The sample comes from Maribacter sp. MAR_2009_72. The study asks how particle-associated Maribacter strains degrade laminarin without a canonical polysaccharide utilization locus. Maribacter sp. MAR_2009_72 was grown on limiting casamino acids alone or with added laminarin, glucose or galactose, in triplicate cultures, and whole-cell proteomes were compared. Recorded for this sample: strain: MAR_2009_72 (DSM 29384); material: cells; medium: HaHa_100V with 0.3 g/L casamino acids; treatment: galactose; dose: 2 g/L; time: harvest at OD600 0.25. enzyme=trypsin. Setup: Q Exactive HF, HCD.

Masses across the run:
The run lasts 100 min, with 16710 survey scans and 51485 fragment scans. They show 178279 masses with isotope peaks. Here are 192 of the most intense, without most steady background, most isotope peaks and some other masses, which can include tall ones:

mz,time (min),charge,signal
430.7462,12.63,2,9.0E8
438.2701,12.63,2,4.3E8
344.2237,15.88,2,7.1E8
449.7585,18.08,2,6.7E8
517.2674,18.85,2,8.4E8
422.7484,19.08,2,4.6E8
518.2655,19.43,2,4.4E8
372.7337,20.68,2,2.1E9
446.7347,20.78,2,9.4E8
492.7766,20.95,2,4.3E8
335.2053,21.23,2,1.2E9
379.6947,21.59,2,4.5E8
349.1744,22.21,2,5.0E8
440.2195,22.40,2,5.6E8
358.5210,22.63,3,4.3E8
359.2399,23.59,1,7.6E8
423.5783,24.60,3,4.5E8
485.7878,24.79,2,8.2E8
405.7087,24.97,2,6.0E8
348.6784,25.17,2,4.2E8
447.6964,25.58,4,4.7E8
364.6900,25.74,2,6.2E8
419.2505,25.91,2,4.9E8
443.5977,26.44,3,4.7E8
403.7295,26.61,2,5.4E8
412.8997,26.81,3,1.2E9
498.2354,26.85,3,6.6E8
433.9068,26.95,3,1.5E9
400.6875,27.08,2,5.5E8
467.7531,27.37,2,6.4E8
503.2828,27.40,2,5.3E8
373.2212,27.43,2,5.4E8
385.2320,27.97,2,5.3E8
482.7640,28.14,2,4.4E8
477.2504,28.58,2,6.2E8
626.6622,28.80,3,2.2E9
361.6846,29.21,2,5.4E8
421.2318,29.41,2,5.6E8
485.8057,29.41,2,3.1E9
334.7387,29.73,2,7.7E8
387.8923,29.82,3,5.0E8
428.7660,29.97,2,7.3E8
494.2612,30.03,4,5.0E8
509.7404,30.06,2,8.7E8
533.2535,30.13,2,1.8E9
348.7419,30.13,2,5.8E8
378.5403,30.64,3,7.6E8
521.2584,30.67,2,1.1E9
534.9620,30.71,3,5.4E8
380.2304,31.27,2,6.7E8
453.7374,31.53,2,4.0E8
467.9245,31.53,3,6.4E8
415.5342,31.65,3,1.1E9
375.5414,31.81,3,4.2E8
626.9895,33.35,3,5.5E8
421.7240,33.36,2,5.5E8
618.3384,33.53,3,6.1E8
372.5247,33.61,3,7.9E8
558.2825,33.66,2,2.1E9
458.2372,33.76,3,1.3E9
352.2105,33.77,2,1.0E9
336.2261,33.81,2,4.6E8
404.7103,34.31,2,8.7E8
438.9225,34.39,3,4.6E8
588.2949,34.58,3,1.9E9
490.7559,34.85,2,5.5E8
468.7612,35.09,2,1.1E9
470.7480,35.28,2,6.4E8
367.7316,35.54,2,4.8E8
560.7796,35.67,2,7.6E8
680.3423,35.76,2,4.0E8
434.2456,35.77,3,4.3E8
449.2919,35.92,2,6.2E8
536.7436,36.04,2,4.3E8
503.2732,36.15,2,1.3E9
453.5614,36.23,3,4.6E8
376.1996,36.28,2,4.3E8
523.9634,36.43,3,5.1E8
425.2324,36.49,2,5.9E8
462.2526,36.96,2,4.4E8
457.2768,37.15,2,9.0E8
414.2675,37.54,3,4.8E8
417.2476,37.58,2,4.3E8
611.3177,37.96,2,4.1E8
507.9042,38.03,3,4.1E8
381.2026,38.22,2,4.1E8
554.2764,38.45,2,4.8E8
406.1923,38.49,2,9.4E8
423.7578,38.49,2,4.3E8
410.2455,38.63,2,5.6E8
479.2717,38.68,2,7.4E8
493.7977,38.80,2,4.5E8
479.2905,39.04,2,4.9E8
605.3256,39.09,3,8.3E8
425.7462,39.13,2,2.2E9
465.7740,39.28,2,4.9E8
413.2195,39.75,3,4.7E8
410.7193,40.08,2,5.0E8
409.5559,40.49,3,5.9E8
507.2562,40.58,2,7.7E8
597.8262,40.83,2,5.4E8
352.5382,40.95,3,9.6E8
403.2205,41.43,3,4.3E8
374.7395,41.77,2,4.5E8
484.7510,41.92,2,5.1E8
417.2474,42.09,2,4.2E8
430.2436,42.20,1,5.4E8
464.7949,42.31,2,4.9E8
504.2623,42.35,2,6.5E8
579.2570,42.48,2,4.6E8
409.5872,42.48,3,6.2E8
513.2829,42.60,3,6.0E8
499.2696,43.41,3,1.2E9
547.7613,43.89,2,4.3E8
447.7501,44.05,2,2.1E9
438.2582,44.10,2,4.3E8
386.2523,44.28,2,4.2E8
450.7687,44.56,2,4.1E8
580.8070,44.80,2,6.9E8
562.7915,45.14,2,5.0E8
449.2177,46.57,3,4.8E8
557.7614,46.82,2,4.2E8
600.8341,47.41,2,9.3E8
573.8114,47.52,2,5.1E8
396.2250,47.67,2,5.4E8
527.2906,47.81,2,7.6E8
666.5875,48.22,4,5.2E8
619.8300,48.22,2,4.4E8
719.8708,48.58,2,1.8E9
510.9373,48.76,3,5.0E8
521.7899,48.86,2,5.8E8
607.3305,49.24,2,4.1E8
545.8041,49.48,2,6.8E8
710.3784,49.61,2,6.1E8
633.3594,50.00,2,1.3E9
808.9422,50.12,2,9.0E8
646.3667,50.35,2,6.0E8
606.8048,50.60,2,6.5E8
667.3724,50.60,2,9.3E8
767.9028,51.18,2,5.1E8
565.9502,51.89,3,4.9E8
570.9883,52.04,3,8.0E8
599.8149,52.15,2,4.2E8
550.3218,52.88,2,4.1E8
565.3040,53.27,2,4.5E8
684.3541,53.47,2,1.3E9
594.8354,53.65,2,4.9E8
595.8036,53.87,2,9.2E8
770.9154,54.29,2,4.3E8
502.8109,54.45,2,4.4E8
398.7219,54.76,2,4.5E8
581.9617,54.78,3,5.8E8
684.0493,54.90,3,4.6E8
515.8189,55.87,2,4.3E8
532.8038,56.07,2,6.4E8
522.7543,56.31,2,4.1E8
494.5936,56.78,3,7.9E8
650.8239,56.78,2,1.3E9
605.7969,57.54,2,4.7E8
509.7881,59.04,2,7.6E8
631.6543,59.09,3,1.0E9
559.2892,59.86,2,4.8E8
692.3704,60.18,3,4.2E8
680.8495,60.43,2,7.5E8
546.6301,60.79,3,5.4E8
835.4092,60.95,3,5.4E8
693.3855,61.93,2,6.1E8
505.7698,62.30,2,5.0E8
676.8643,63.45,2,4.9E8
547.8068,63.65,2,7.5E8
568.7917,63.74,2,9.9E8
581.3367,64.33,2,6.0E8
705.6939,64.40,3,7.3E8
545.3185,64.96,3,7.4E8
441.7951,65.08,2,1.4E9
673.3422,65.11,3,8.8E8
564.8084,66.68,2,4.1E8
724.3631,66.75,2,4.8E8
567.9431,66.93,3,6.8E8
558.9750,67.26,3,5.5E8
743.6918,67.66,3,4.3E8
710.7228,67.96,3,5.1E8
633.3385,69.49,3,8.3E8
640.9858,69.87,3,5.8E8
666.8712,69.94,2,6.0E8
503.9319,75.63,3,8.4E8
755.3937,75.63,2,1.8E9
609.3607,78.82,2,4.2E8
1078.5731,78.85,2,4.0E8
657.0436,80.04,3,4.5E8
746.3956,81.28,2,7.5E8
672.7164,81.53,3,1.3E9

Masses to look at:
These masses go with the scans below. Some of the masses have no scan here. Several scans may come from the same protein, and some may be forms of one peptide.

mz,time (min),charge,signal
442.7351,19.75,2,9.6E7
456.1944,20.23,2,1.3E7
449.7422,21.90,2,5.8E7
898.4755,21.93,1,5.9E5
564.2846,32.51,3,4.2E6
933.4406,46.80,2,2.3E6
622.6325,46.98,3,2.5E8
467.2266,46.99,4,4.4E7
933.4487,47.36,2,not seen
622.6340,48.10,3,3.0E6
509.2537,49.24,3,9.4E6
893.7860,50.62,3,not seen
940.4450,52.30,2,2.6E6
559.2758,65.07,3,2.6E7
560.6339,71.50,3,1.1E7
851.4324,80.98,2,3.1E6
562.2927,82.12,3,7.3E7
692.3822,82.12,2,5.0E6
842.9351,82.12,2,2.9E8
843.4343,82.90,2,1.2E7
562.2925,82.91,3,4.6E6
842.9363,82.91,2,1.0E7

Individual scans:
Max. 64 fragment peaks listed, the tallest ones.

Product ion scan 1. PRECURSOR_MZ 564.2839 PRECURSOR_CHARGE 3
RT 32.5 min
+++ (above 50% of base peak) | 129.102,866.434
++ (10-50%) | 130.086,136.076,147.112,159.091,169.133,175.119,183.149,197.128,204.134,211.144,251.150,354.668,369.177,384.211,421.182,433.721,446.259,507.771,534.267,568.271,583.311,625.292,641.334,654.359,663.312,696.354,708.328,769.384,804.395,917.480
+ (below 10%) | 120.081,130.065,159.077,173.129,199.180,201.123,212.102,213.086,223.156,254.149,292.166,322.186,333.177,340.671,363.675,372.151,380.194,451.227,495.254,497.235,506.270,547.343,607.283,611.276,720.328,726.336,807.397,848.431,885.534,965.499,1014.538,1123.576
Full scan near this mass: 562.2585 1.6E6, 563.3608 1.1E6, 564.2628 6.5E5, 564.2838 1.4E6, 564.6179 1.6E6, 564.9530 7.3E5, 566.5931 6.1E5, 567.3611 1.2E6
Candidates:
  PVGDAGAGTVPDAHIEGK | very strong, 99%
From: a variant or close relative of Catalase-peroxidase (katG, A0ABY0UX98, Maribacter dokdonensis)
Fragment annotation: 129.102 -> y1-H2O+ | 130.086 -> y1-NH3+ | 147.112 -> y1+ | 159.077 -> internal-GT | 169.133 -> a2+ | 173.129 -> internal-TV-CO | 197.128 -> b2+ | 201.123 -> internal-TV | 204.134 -> y2+ | 213.086 -> internal-PD | 223.156 -> internal-HI-CO | 251.150 -> internal-HI | 254.149 -> b3+ | 292.166 -> y5++ | 322.186 -> internal-AHI | 333.177 -> y3+ | 369.177 -> b4+ | 380.194 -> internal-HIE | 421.182 -> internal-PDAH | 433.721 -> y8++ | 446.259 -> y4+ | 451.227 -> internal-AHIE | 497.235 -> b6+ | 534.267 -> internal-PDAHI | 568.271 -> b7+ | 583.311 -> y5+ | 607.283 -> b8-H2O+ | 625.292 -> b8+ | 654.359 -> y6+ | 663.312 -> internal-PDAHIE | 708.328 -> b9-H2O+ | 726.336 -> b9+ | 769.384 -> y7+ | 807.397 -> b10-H2O+ | 848.431 -> y8-H2O+ | 866.434 -> y8+ | 965.499 -> y9+ | 1123.576 -> y11+

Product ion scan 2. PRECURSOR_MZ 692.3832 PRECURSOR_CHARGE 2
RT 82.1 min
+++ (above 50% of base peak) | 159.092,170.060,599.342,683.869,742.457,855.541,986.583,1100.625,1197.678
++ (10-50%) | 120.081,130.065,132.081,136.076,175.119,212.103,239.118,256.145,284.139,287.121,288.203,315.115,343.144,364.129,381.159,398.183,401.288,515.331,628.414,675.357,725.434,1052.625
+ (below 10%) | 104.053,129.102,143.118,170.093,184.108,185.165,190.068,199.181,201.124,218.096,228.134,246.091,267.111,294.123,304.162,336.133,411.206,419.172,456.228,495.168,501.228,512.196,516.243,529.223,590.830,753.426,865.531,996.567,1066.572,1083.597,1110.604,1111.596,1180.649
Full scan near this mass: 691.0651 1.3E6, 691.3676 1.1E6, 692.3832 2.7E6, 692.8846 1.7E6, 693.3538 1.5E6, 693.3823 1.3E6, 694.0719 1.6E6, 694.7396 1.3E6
Candidates:
  WPNMLNLNILR | very strong, 99%
From: Catalase-peroxidase (katG, A0ABY0UX98, Maribacter dokdonensis)
Fragment annotation: 104.053 -> Imm-M | 159.092 -> Imm-W | 175.119 -> y1+ | 184.108 -> internal-PN-CO | 212.103 -> internal-PN | 218.096 -> internal-NM-CO | 228.134 -> internal-LN | 246.091 -> internal-NM | 256.145 -> a2+ | 284.139 -> b2+ | 288.203 -> y2+ | 343.144 -> internal-PNM | 381.159 -> b3-NH3+ | 398.183 -> b3+ | 401.288 -> y3+ | 456.228 -> internal-PNML | 501.228 -> a4+ | 512.196 -> b4-NH3+ | 515.331 -> y4+ | 529.223 -> b4+ | 590.830 -> y10-NH3++ | 599.342 -> y10++ | 628.414 -> y5+ | 683.869 -> prec-NH3++ | 725.434 -> y6-NH3+ | 742.457 -> y6+ | 855.541 -> y7+ | 986.583 -> y8+ | 1083.597 -> y9-NH3+ | 1100.625 -> y9+ | 1180.649 -> y10-NH3+ | 1197.678 -> y10+

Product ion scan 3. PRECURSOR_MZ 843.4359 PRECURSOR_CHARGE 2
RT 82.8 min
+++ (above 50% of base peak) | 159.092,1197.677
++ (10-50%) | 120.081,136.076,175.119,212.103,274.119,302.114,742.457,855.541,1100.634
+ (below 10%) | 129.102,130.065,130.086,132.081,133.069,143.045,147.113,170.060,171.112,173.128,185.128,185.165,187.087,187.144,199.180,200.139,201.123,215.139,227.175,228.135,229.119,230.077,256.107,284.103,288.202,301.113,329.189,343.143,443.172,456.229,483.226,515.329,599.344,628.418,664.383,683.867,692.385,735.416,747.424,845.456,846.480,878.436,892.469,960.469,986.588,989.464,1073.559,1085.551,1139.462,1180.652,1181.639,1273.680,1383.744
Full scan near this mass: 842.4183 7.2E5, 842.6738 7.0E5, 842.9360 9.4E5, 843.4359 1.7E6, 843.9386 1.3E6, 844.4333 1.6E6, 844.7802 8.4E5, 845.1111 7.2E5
Candidates:
  DWWPNMLNLNILR selected as M+1 | very strong, 99%
From: Catalase-peroxidase (katG, A0ABY0UX98, Maribacter dokdonensis)
Fragment annotation: 159.092 -> Imm-W | 175.119 -> y1+ | 199.180 -> internal-IL-CO | 200.139 -> internal-LN-CO | 212.103 -> internal-PN | 227.175 -> internal-IL | 228.135 -> internal-LN | 274.119 -> a2+ | 284.103 -> b2-H2O+ | 288.202 -> y2+ | 302.114 -> b2+ | 343.143 -> internal-PNM | 456.229 -> internal-PNML | 515.329 -> y4+ | 599.344 -> y10++ | 628.418 -> y5+ | 683.867 -> y11-NH3++ | 692.385 -> y11++ | 742.457 -> y6+ | 855.541 -> y7+ | 986.588 -> y8+ | 1100.634 -> y9+ | 1180.652 -> y10-NH3+ | 1197.677 -> y10+ | 1383.744 -> y11+

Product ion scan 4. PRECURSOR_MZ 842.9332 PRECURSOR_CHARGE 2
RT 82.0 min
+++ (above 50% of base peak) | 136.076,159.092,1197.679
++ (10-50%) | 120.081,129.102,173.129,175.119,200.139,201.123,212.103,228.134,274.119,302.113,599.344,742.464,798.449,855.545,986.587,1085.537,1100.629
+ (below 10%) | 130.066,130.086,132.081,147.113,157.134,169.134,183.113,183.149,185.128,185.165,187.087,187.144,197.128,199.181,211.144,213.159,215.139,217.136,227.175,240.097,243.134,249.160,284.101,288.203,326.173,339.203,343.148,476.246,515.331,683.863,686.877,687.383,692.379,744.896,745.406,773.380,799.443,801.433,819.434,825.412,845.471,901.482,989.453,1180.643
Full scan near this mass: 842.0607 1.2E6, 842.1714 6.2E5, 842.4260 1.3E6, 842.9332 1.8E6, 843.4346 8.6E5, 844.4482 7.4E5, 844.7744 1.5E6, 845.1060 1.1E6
Against scan 2, this peptide measures about 301.10 Da heavier. The two peak together, so the shorter may have broken off the longer in the ion source. The peaks in common include scan 2's y2+, y4+, y6+, y7+, y8+, y9+, y10+ and y10++.
Candidates:
  DWWPNMLNLNILR | very strong, 99%
From: Catalase-peroxidase (katG, A0ABY0UX98, Maribacter dokdonensis)
Fragment annotation: 159.092 -> Imm-W | 175.119 -> y1+ | 199.181 -> internal-IL-CO | 200.139 -> internal-LN-CO | 212.103 -> internal-PN | 227.175 -> internal-IL | 228.134 -> internal-LN | 274.119 -> a2+ | 284.101 -> b2-H2O+ | 288.203 -> y2+ | 302.113 -> b2+ | 515.331 -> y4+ | 599.344 -> y10++ | 683.863 -> y11-NH3++ | 692.379 -> y11++ | 742.464 -> y6+ | 855.545 -> y7+ | 986.587 -> y8+ | 1100.629 -> y9+ | 1180.643 -> y10-NH3+ | 1197.679 -> y10+

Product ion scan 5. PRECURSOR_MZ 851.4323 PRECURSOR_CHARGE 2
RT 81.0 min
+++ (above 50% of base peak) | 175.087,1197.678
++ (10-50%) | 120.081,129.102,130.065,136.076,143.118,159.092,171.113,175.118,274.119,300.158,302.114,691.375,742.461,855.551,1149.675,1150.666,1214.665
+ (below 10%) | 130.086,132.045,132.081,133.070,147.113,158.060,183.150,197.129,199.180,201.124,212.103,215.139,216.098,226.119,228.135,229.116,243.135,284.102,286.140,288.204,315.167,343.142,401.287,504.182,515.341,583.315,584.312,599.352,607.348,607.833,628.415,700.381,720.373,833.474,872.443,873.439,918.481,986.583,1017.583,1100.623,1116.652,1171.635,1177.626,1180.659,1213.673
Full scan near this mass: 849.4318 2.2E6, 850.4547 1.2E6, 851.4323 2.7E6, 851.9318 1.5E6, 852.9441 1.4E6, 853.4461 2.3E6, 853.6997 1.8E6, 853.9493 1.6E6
Candidates:
  DWW[+15.9949]PNMLNLNILR selected as M+1 | very strong, 99%
From: Catalase-peroxidase (katG, A0ABY0UX98, Maribacter dokdonensis)
Fragment annotation: 159.092 -> Imm-W | 175.118 -> y1+ | 274.119 -> a2+ | 284.102 -> b2-H2O+ | 288.204 -> y2+ | 302.114 -> b2+ | 343.142 -> internal-PNM | 401.287 -> y3+ | 504.182 -> b3+ | 599.352 -> y10++ | 628.415 -> y5+ | 700.381 -> y11++ | 742.461 -> y6+ | 855.551 -> y7+ | 986.583 -> y8+ | 1100.623 -> y9+ | 1180.659 -> y10-NH3+ | 1197.678 -> y10+

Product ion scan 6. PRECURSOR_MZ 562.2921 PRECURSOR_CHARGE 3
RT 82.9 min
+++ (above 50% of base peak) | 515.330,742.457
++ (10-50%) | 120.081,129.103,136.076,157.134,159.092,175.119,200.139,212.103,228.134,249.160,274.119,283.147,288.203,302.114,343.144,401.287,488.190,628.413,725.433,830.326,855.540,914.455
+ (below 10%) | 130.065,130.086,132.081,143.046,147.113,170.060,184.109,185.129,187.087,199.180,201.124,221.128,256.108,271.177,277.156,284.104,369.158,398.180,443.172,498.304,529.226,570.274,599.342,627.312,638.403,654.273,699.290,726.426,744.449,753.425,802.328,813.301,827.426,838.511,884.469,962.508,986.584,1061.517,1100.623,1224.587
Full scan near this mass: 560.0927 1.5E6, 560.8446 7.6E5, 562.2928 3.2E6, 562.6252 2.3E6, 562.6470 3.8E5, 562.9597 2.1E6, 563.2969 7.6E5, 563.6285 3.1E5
The same neutral mass as scan 4, in a different charge state. Recurring here: scan 4's y1+, y2+, y4+, y6+, y7+, y8+, y9+ and y10++.
Candidates:
  DWWPNMLNLNILR | very strong, 99%
From: Catalase-peroxidase (katG, A0ABY0UX98, Maribacter dokdonensis)
Fragment annotation: 159.092 -> Imm-W | 175.119 -> y1+ | 184.109 -> internal-PN-CO | 200.139 -> internal-LN-CO | 212.103 -> internal-PN | 228.134 -> internal-LN | 271.177 -> y2-NH3+ | 274.119 -> a2+ | 284.104 -> b2-H2O+ | 288.203 -> y2+ | 302.114 -> b2+ | 343.144 -> internal-PNM | 398.180 -> internal-WPN | 401.287 -> y3+ | 488.190 -> b3+ | 498.304 -> y4-NH3+ | 515.330 -> y4+ | 529.226 -> internal-WPNM | 570.274 -> internal-PNMLN | 599.342 -> y10++ | 628.413 -> y5+ | 699.290 -> b5+ | 725.433 -> y6-NH3+ | 742.457 -> y6+ | 813.301 -> b6-NH3+ | 830.326 -> b6+ | 838.511 -> y7-NH3+ | 855.540 -> y7+ | 986.584 -> y8+ | 1100.623 -> y9+

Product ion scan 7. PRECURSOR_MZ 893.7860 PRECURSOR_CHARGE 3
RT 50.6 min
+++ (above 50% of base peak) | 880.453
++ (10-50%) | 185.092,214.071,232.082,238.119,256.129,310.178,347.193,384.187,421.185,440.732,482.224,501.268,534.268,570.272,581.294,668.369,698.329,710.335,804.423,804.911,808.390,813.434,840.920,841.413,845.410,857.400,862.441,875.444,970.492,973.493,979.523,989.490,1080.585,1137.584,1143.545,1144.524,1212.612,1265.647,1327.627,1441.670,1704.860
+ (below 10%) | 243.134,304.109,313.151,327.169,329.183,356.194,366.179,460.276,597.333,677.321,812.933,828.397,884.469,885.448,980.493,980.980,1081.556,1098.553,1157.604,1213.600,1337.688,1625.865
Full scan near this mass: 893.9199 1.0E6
Candidates:
  SPAGAWQYKPVGDAGAGTVPDAHIEGK | moderate, 80%
From: a variant or close relative of Catalase-peroxidase (katG, A0ABY0UX98, Maribacter dokdonensis), if the peptide is right
Fragment annotation: 185.092 -> b2+ | 238.119 -> b3-H2O+ | 256.129 -> b3+ | 313.151 -> b4+ | 356.194 -> a5+ | 366.179 -> b5-H2O+ | 384.187 -> b5+ | 570.272 -> b6+ | 698.329 -> b7+ | 710.335 -> y15-H2O++ | 989.490 -> b9+ | 1212.612 -> y24++

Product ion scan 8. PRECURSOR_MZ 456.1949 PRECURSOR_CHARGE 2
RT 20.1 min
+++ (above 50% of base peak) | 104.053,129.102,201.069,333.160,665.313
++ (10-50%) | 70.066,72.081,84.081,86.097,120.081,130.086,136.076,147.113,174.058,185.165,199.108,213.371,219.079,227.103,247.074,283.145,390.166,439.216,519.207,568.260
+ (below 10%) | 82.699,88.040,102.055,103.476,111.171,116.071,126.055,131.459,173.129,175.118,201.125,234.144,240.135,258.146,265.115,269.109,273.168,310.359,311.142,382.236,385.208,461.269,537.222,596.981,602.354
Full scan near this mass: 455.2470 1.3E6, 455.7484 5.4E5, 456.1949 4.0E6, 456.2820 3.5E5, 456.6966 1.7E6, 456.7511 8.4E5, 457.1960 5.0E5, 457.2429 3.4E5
Candidates:
  MDPEYEK | strong, 90%
From: a variant or close relative of Catalase-peroxidase (katG, A0ABY0UX98, Maribacter dokdonensis)
Fragment annotation: 70.066 -> Imm-P | 84.081 -> Imm-K-NH3 | 88.040 -> Imm-D | 102.055 -> Imm-E | 104.053 -> Imm-M | 129.102 -> y1-H2O+ | 130.086 -> y1-NH3+ | 136.076 -> Imm-Y | 147.113 -> y1+ | 199.108 -> internal-PE-CO | 219.079 -> a2+ | 227.103 -> internal-PE | 247.074 -> b2+ | 258.146 -> y2-H2O+ | 333.160 -> y5++ | 390.166 -> internal-PEY | 439.216 -> y3+ | 519.207 -> internal-PEYE | 568.260 -> y4+ | 665.313 -> y5+

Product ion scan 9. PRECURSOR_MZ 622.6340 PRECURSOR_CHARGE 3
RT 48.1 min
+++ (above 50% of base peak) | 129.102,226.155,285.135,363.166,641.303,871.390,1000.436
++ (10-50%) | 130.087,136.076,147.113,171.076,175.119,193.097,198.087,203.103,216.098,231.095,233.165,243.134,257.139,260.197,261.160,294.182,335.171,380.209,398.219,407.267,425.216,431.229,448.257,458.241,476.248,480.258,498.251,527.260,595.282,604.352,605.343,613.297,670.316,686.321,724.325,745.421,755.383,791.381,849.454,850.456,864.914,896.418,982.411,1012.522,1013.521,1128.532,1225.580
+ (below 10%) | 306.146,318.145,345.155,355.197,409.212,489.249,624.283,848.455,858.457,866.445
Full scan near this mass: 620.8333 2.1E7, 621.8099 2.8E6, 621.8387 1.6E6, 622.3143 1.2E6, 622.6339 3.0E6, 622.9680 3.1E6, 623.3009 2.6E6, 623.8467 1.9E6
Candidates:
  HFLENPKEFEDAYAR | very strong, 99%
From: a variant or close relative of Catalase-peroxidase (katG, A0ABY0UX98, Maribacter dokdonensis)
Fragment annotation: 136.076 -> Imm-Y | 175.119 -> y1+ | 226.155 -> internal-PK | 233.165 -> internal-FL-CO | 243.134 -> internal-LE | 257.139 -> a2+ | 261.160 -> internal-FL | 285.135 -> b2+ | 306.146 -> internal-AYA | 355.197 -> internal-PKE | 380.209 -> b3-H2O+ | 398.219 -> b3+ | 425.216 -> b7-NH3++ | 480.258 -> y4+ | 489.249 -> b8-H2O++ | 498.251 -> b8++ | 527.260 -> b4+ | 595.282 -> y5+ | 613.297 -> y10++ | 624.283 -> b5-NH3+ | 641.303 -> b5+ | 670.316 -> y11++ | 724.325 -> y6+ | 791.381 -> y13++ | 864.914 -> y14++ | 866.445 -> b7+ | 871.390 -> y7+ | 1000.436 -> y8+ | 1128.532 -> y9+ | 1225.580 -> y10+

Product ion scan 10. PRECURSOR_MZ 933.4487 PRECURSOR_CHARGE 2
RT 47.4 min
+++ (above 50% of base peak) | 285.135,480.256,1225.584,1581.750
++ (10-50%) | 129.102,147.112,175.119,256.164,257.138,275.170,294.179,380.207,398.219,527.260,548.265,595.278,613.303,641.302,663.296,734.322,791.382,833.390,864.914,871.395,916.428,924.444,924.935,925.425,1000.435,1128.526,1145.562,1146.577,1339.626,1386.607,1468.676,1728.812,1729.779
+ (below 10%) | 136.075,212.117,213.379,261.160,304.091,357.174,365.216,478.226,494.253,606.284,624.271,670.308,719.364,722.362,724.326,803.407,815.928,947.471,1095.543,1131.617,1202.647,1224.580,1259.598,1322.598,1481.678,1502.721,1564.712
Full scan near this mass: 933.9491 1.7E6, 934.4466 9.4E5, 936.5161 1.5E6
The same neutral mass as scan 9, at another charge. Shared peaks include scan 9's y7+, y8+, y9+, y10+, y10++, y11++, y13++ and y14++.
Candidates:
  HFLENPKEFEDAYAR | very strong, 99%
From: a variant or close relative of Catalase-peroxidase (katG, A0ABY0UX98, Maribacter dokdonensis)
Fragment annotation: 136.075 -> Imm-Y | 175.119 -> y1+ | 257.138 -> a2+ | 261.160 -> internal-FL | 285.135 -> b2+ | 357.174 -> internal-LEN | 380.207 -> b3-H2O+ | 398.219 -> b3+ | 480.256 -> y4+ | 527.260 -> b4+ | 595.278 -> y5+ | 613.303 -> y10++ | 624.271 -> b5-NH3+ | 641.302 -> b5+ | 670.308 -> y11++ | 724.326 -> y6+ | 791.382 -> y13++ | 864.914 -> y14++ | 871.395 -> y7+ | 924.444 -> prec-H2O++ | 924.935 -> prec-NH3++ | 1000.435 -> y8+ | 1128.526 -> y9+ | 1225.584 -> y10+ | 1322.598 -> y11-NH3+ | 1339.626 -> y11+ | 1468.676 -> y12+ | 1564.712 -> y13-NH3+ | 1581.750 -> y13+ | 1728.812 -> y14+

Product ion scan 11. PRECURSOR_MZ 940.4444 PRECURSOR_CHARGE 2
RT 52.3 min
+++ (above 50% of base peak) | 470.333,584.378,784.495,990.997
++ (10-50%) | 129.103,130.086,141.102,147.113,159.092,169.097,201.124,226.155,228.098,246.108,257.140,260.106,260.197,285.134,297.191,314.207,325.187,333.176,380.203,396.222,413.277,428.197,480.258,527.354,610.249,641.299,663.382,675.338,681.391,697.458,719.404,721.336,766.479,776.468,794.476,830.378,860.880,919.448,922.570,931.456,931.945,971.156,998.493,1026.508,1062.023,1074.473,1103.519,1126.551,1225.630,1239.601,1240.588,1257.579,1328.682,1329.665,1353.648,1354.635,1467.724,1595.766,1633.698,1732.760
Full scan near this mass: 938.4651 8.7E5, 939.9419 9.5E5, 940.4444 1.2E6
Candidates: not identified

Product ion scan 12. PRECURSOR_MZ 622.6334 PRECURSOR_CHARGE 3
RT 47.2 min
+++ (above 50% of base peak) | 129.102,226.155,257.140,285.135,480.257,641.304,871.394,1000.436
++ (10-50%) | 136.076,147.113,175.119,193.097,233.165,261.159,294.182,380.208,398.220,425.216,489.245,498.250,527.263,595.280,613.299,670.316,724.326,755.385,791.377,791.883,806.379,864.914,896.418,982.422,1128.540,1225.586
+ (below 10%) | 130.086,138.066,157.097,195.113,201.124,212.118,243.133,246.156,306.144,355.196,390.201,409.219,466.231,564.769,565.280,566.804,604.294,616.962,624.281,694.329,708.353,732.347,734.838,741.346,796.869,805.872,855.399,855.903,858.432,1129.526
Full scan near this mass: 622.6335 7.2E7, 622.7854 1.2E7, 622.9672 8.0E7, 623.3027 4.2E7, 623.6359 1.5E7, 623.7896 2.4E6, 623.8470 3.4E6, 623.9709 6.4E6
The same precursor as scan 9. Recurring here: that scan's y7+, y8+, y9+, y10+, y10++, y11++, y13++ and y14++.
Candidates:
  HFLENPKEFEDAYAR | very strong, 99%
From: a variant or close relative of Catalase-peroxidase (katG, A0ABY0UX98, Maribacter dokdonensis)
Fragment annotation: 136.076 -> Imm-Y | 175.119 -> y1+ | 226.155 -> internal-PK | 233.165 -> internal-FL-CO | 243.133 -> internal-LE | 246.156 -> y2+ | 257.140 -> a2+ | 261.159 -> internal-FL | 285.135 -> b2+ | 306.144 -> internal-AYA | 355.196 -> internal-PKE | 380.208 -> b3-H2O+ | 390.201 -> internal-FLE | 398.220 -> b3+ | 409.219 -> y3+ | 425.216 -> b7-NH3++ | 480.257 -> y4+ | 489.245 -> b8-H2O++ | 498.250 -> b8++ | 527.263 -> b4+ | 564.769 -> y9++ | 595.280 -> y5+ | 604.294 -> y10-H2O++ | 613.299 -> y10++ | 616.962 -> prec-NH3+++ | 624.281 -> b5-NH3+ | 641.304 -> b5+ | 670.316 -> y11++ | 724.326 -> y6+ | 734.838 -> y12++ | 791.377 -> y13++ | 791.883 -> y13++ M+1 | 855.903 -> y14-H2O++ | 864.914 -> y14++ | 871.394 -> y7+ | 982.422 -> y8-H2O+ | 1000.436 -> y8+ | 1128.540 -> y9+ | 1225.586 -> y10+

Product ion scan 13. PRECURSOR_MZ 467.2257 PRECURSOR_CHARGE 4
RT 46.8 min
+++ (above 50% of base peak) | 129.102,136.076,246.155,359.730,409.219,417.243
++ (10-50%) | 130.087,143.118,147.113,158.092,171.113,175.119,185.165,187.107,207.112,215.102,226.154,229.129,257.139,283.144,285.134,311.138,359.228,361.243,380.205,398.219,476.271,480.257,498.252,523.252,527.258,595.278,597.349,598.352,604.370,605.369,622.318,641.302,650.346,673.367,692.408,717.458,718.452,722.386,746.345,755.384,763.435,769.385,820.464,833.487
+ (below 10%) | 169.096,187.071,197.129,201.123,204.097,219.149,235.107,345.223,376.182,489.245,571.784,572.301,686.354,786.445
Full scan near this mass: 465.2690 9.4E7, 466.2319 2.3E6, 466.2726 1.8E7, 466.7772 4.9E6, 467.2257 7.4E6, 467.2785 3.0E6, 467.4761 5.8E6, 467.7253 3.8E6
Same neutral mass as scan 12, in a different charge state and at about the same time. The peaks in common include that scan's b4+, b5+, b8++, y1+, y2+, y3+, y4+ and y5+.
Candidates:
  HFLENPKEFEDAYAR | very strong, 99%
From: a variant or close relative of Catalase-peroxidase (katG, A0ABY0UX98, Maribacter dokdonensis)
Fragment annotation: 136.076 -> Imm-Y | 158.092 -> y1-NH3+ | 175.119 -> y1+ | 229.129 -> y2-NH3+ | 246.155 -> y2+ | 257.139 -> a2+ | 285.134 -> b2+ | 380.205 -> b3-H2O+ | 398.219 -> b3+ | 409.219 -> y3+ | 480.257 -> y4+ | 489.245 -> b8-H2O++ | 498.252 -> b8++ | 527.258 -> b4+ | 571.784 -> b9++ | 595.278 -> y5+ | 641.302 -> b5+

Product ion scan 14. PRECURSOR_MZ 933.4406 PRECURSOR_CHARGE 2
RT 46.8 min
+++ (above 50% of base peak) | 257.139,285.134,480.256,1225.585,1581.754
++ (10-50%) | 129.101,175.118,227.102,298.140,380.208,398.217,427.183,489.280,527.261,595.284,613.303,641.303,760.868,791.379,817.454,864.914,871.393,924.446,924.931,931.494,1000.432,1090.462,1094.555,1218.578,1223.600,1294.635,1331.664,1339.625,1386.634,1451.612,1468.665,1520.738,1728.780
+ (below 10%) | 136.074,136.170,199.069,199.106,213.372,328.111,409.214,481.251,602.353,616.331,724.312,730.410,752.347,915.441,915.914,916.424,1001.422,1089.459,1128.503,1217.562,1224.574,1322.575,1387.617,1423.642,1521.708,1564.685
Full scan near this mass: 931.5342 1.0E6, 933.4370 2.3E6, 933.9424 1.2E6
Same neutral mass as scan 13, at another charge and at about the same time. Recurring here: that scan's b2+, b3+, b4+, b5+, y1+, y3+, y4+ and y5+.
Candidates:
  HFLENPKEFEDAYAR | very strong, 99%
From: a variant or close relative of Catalase-peroxidase (katG, A0ABY0UX98, Maribacter dokdonensis)
Fragment annotation: 136.074 -> Imm-Y | 175.118 -> y1+ | 257.139 -> a2+ | 285.134 -> b2+ | 380.208 -> b3-H2O+ | 398.217 -> b3+ | 409.214 -> y3+ | 480.256 -> y4+ | 527.261 -> b4+ | 595.284 -> y5+ | 641.303 -> b5+ | 791.379 -> y13++ | 864.914 -> y14++ | 871.393 -> y7+ | 924.446 -> prec-H2O++ | 924.931 -> prec-NH3++ | 1000.432 -> y8+ | 1225.585 -> y10+ | 1339.625 -> y11+ | 1386.634 -> b11+ | 1468.665 -> y12+ | 1581.754 -> y13+

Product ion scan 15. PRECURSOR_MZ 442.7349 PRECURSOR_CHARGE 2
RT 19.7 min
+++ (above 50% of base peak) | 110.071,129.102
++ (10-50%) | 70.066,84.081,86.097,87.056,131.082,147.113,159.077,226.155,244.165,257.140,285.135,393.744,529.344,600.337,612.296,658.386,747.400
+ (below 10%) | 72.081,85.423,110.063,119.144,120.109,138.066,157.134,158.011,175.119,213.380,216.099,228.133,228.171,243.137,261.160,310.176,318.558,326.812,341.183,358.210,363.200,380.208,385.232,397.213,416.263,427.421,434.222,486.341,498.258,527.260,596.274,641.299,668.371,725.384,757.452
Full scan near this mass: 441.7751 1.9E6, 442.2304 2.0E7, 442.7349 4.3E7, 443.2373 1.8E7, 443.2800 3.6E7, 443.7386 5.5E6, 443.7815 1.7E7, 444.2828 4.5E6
Relative to scan 14, the neutral mass is about 981.41 Da lighter. Recurring here: that scan's b2+, b4+ and b5+. Shifted by that mass: scan 14's y11+ to 358.210 (y3+ here), y13+ to 600.337 (y5+ here).
Candidates:
  HFLENPK | very strong, 99%
From: a variant or close relative of Catalase-peroxidase (katG, A0ABY0UX98, Maribacter dokdonensis)
Fragment annotation: 70.066 -> Imm-P | 84.081 -> Imm-K-NH3 | 86.097 -> Imm-L/I | 87.056 -> Imm-N | 110.071 -> Imm-H | 129.102 -> y1-H2O+ | 147.113 -> y1+ | 226.155 -> y2-H2O+ | 244.165 -> y2+ | 257.140 -> a2+ | 261.160 -> internal-FL | 285.135 -> b2+ | 341.183 -> y3-NH3+ | 358.210 -> y3+ | 380.208 -> b3-H2O+ | 434.222 -> prec-NH3++ | 527.260 -> b4+ | 600.337 -> y5+ | 641.299 -> b5+ | 747.400 -> y6+

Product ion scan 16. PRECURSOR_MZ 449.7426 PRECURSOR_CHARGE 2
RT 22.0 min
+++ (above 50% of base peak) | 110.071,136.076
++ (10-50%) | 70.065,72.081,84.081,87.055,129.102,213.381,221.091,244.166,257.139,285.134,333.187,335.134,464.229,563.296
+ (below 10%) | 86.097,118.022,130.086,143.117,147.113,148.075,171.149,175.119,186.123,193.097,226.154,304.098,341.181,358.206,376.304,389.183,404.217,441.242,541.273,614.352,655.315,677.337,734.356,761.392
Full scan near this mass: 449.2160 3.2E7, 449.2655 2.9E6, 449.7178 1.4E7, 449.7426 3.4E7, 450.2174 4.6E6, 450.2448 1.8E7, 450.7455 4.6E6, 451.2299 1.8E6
Compared with scan 15, this peptide measures about 14.02 Da heavier. Recurring here: scan 15's b2+, y1+, y2+ and y3+. Shifted by that mass: scan 15's b4+ to 541.273, b5+ to 655.315, y5+ to 614.352.
Candidates:
  HFLE[+14.0157]NPK | strong, 90%
From: a variant or close relative of Catalase-peroxidase (katG, A0ABY0UX98, Maribacter dokdonensis)
Fragment annotation: 70.065 -> Imm-P | 84.081 -> Imm-K-NH3 | 86.097 -> Imm-L/I | 87.055 -> Imm-N | 110.071 -> Imm-H | 129.102 -> y1-H2O+ | 130.086 -> y1-NH3+ | 147.113 -> y1+ | 226.154 -> y2-H2O+ | 244.166 -> y2+ | 257.139 -> a2+ | 285.134 -> b2+ | 341.181 -> y3-NH3+ | 358.206 -> y3+ | 404.217 -> internal-FLE[+14.0157] | 541.273 -> b4+ | 614.352 -> y5+ | 655.315 -> b5+ | 734.356 -> b6-H2O+

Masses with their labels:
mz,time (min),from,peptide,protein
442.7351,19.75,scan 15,HFLENPK,a variant or close relative of katG
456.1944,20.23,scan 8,MDPEYEK,a variant or close relative of katG
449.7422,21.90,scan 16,HFLE[+14.0157]NPK,a variant or close relative of katG
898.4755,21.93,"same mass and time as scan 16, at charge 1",HFLE[+14.0157]NPK,a variant or close relative of katG
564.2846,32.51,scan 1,PVGDAGAGTVPDAHIEGK,a variant or close relative of katG
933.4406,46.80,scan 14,HFLENPKEFEDAYAR,a variant or close relative of katG
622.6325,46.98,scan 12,HFLENPKEFEDAYAR,a variant or close relative of katG
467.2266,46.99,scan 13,HFLENPKEFEDAYAR,a variant or close relative of katG
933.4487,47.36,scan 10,HFLENPKEFEDAYAR,a variant or close relative of katG
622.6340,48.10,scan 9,HFLENPKEFEDAYAR,a variant or close relative of katG
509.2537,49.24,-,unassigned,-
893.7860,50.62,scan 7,SPAGAWQYKPVGDAGAGTVPDAHIEGK (uncertain),"a variant or close relative of katG, if the peptide is right"
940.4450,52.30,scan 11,unassigned,-
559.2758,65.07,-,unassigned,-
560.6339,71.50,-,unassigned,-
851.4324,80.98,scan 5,DWW[+15.9949]PNMLNLNILR selected as M+1,katG
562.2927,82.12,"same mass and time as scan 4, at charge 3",DWWPNMLNLNILR,katG
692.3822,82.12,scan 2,WPNMLNLNILR,katG
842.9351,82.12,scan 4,DWWPNMLNLNILR,katG
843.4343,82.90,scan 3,DWWPNMLNLNILR selected as M+1,katG
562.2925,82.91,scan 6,DWWPNMLNLNILR,katG
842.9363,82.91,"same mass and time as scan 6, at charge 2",DWWPNMLNLNILR,katG

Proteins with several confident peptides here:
- Scans 1, 2, 3, 4, 5, 6, 8, 9, 10, 12, 13, 14, 15 and 16: 6 peptides of Catalase-peroxidase (katG, A0ABY0UX98, Maribacter dokdonensis) or of its close relatives. Scan 7 may belong here too.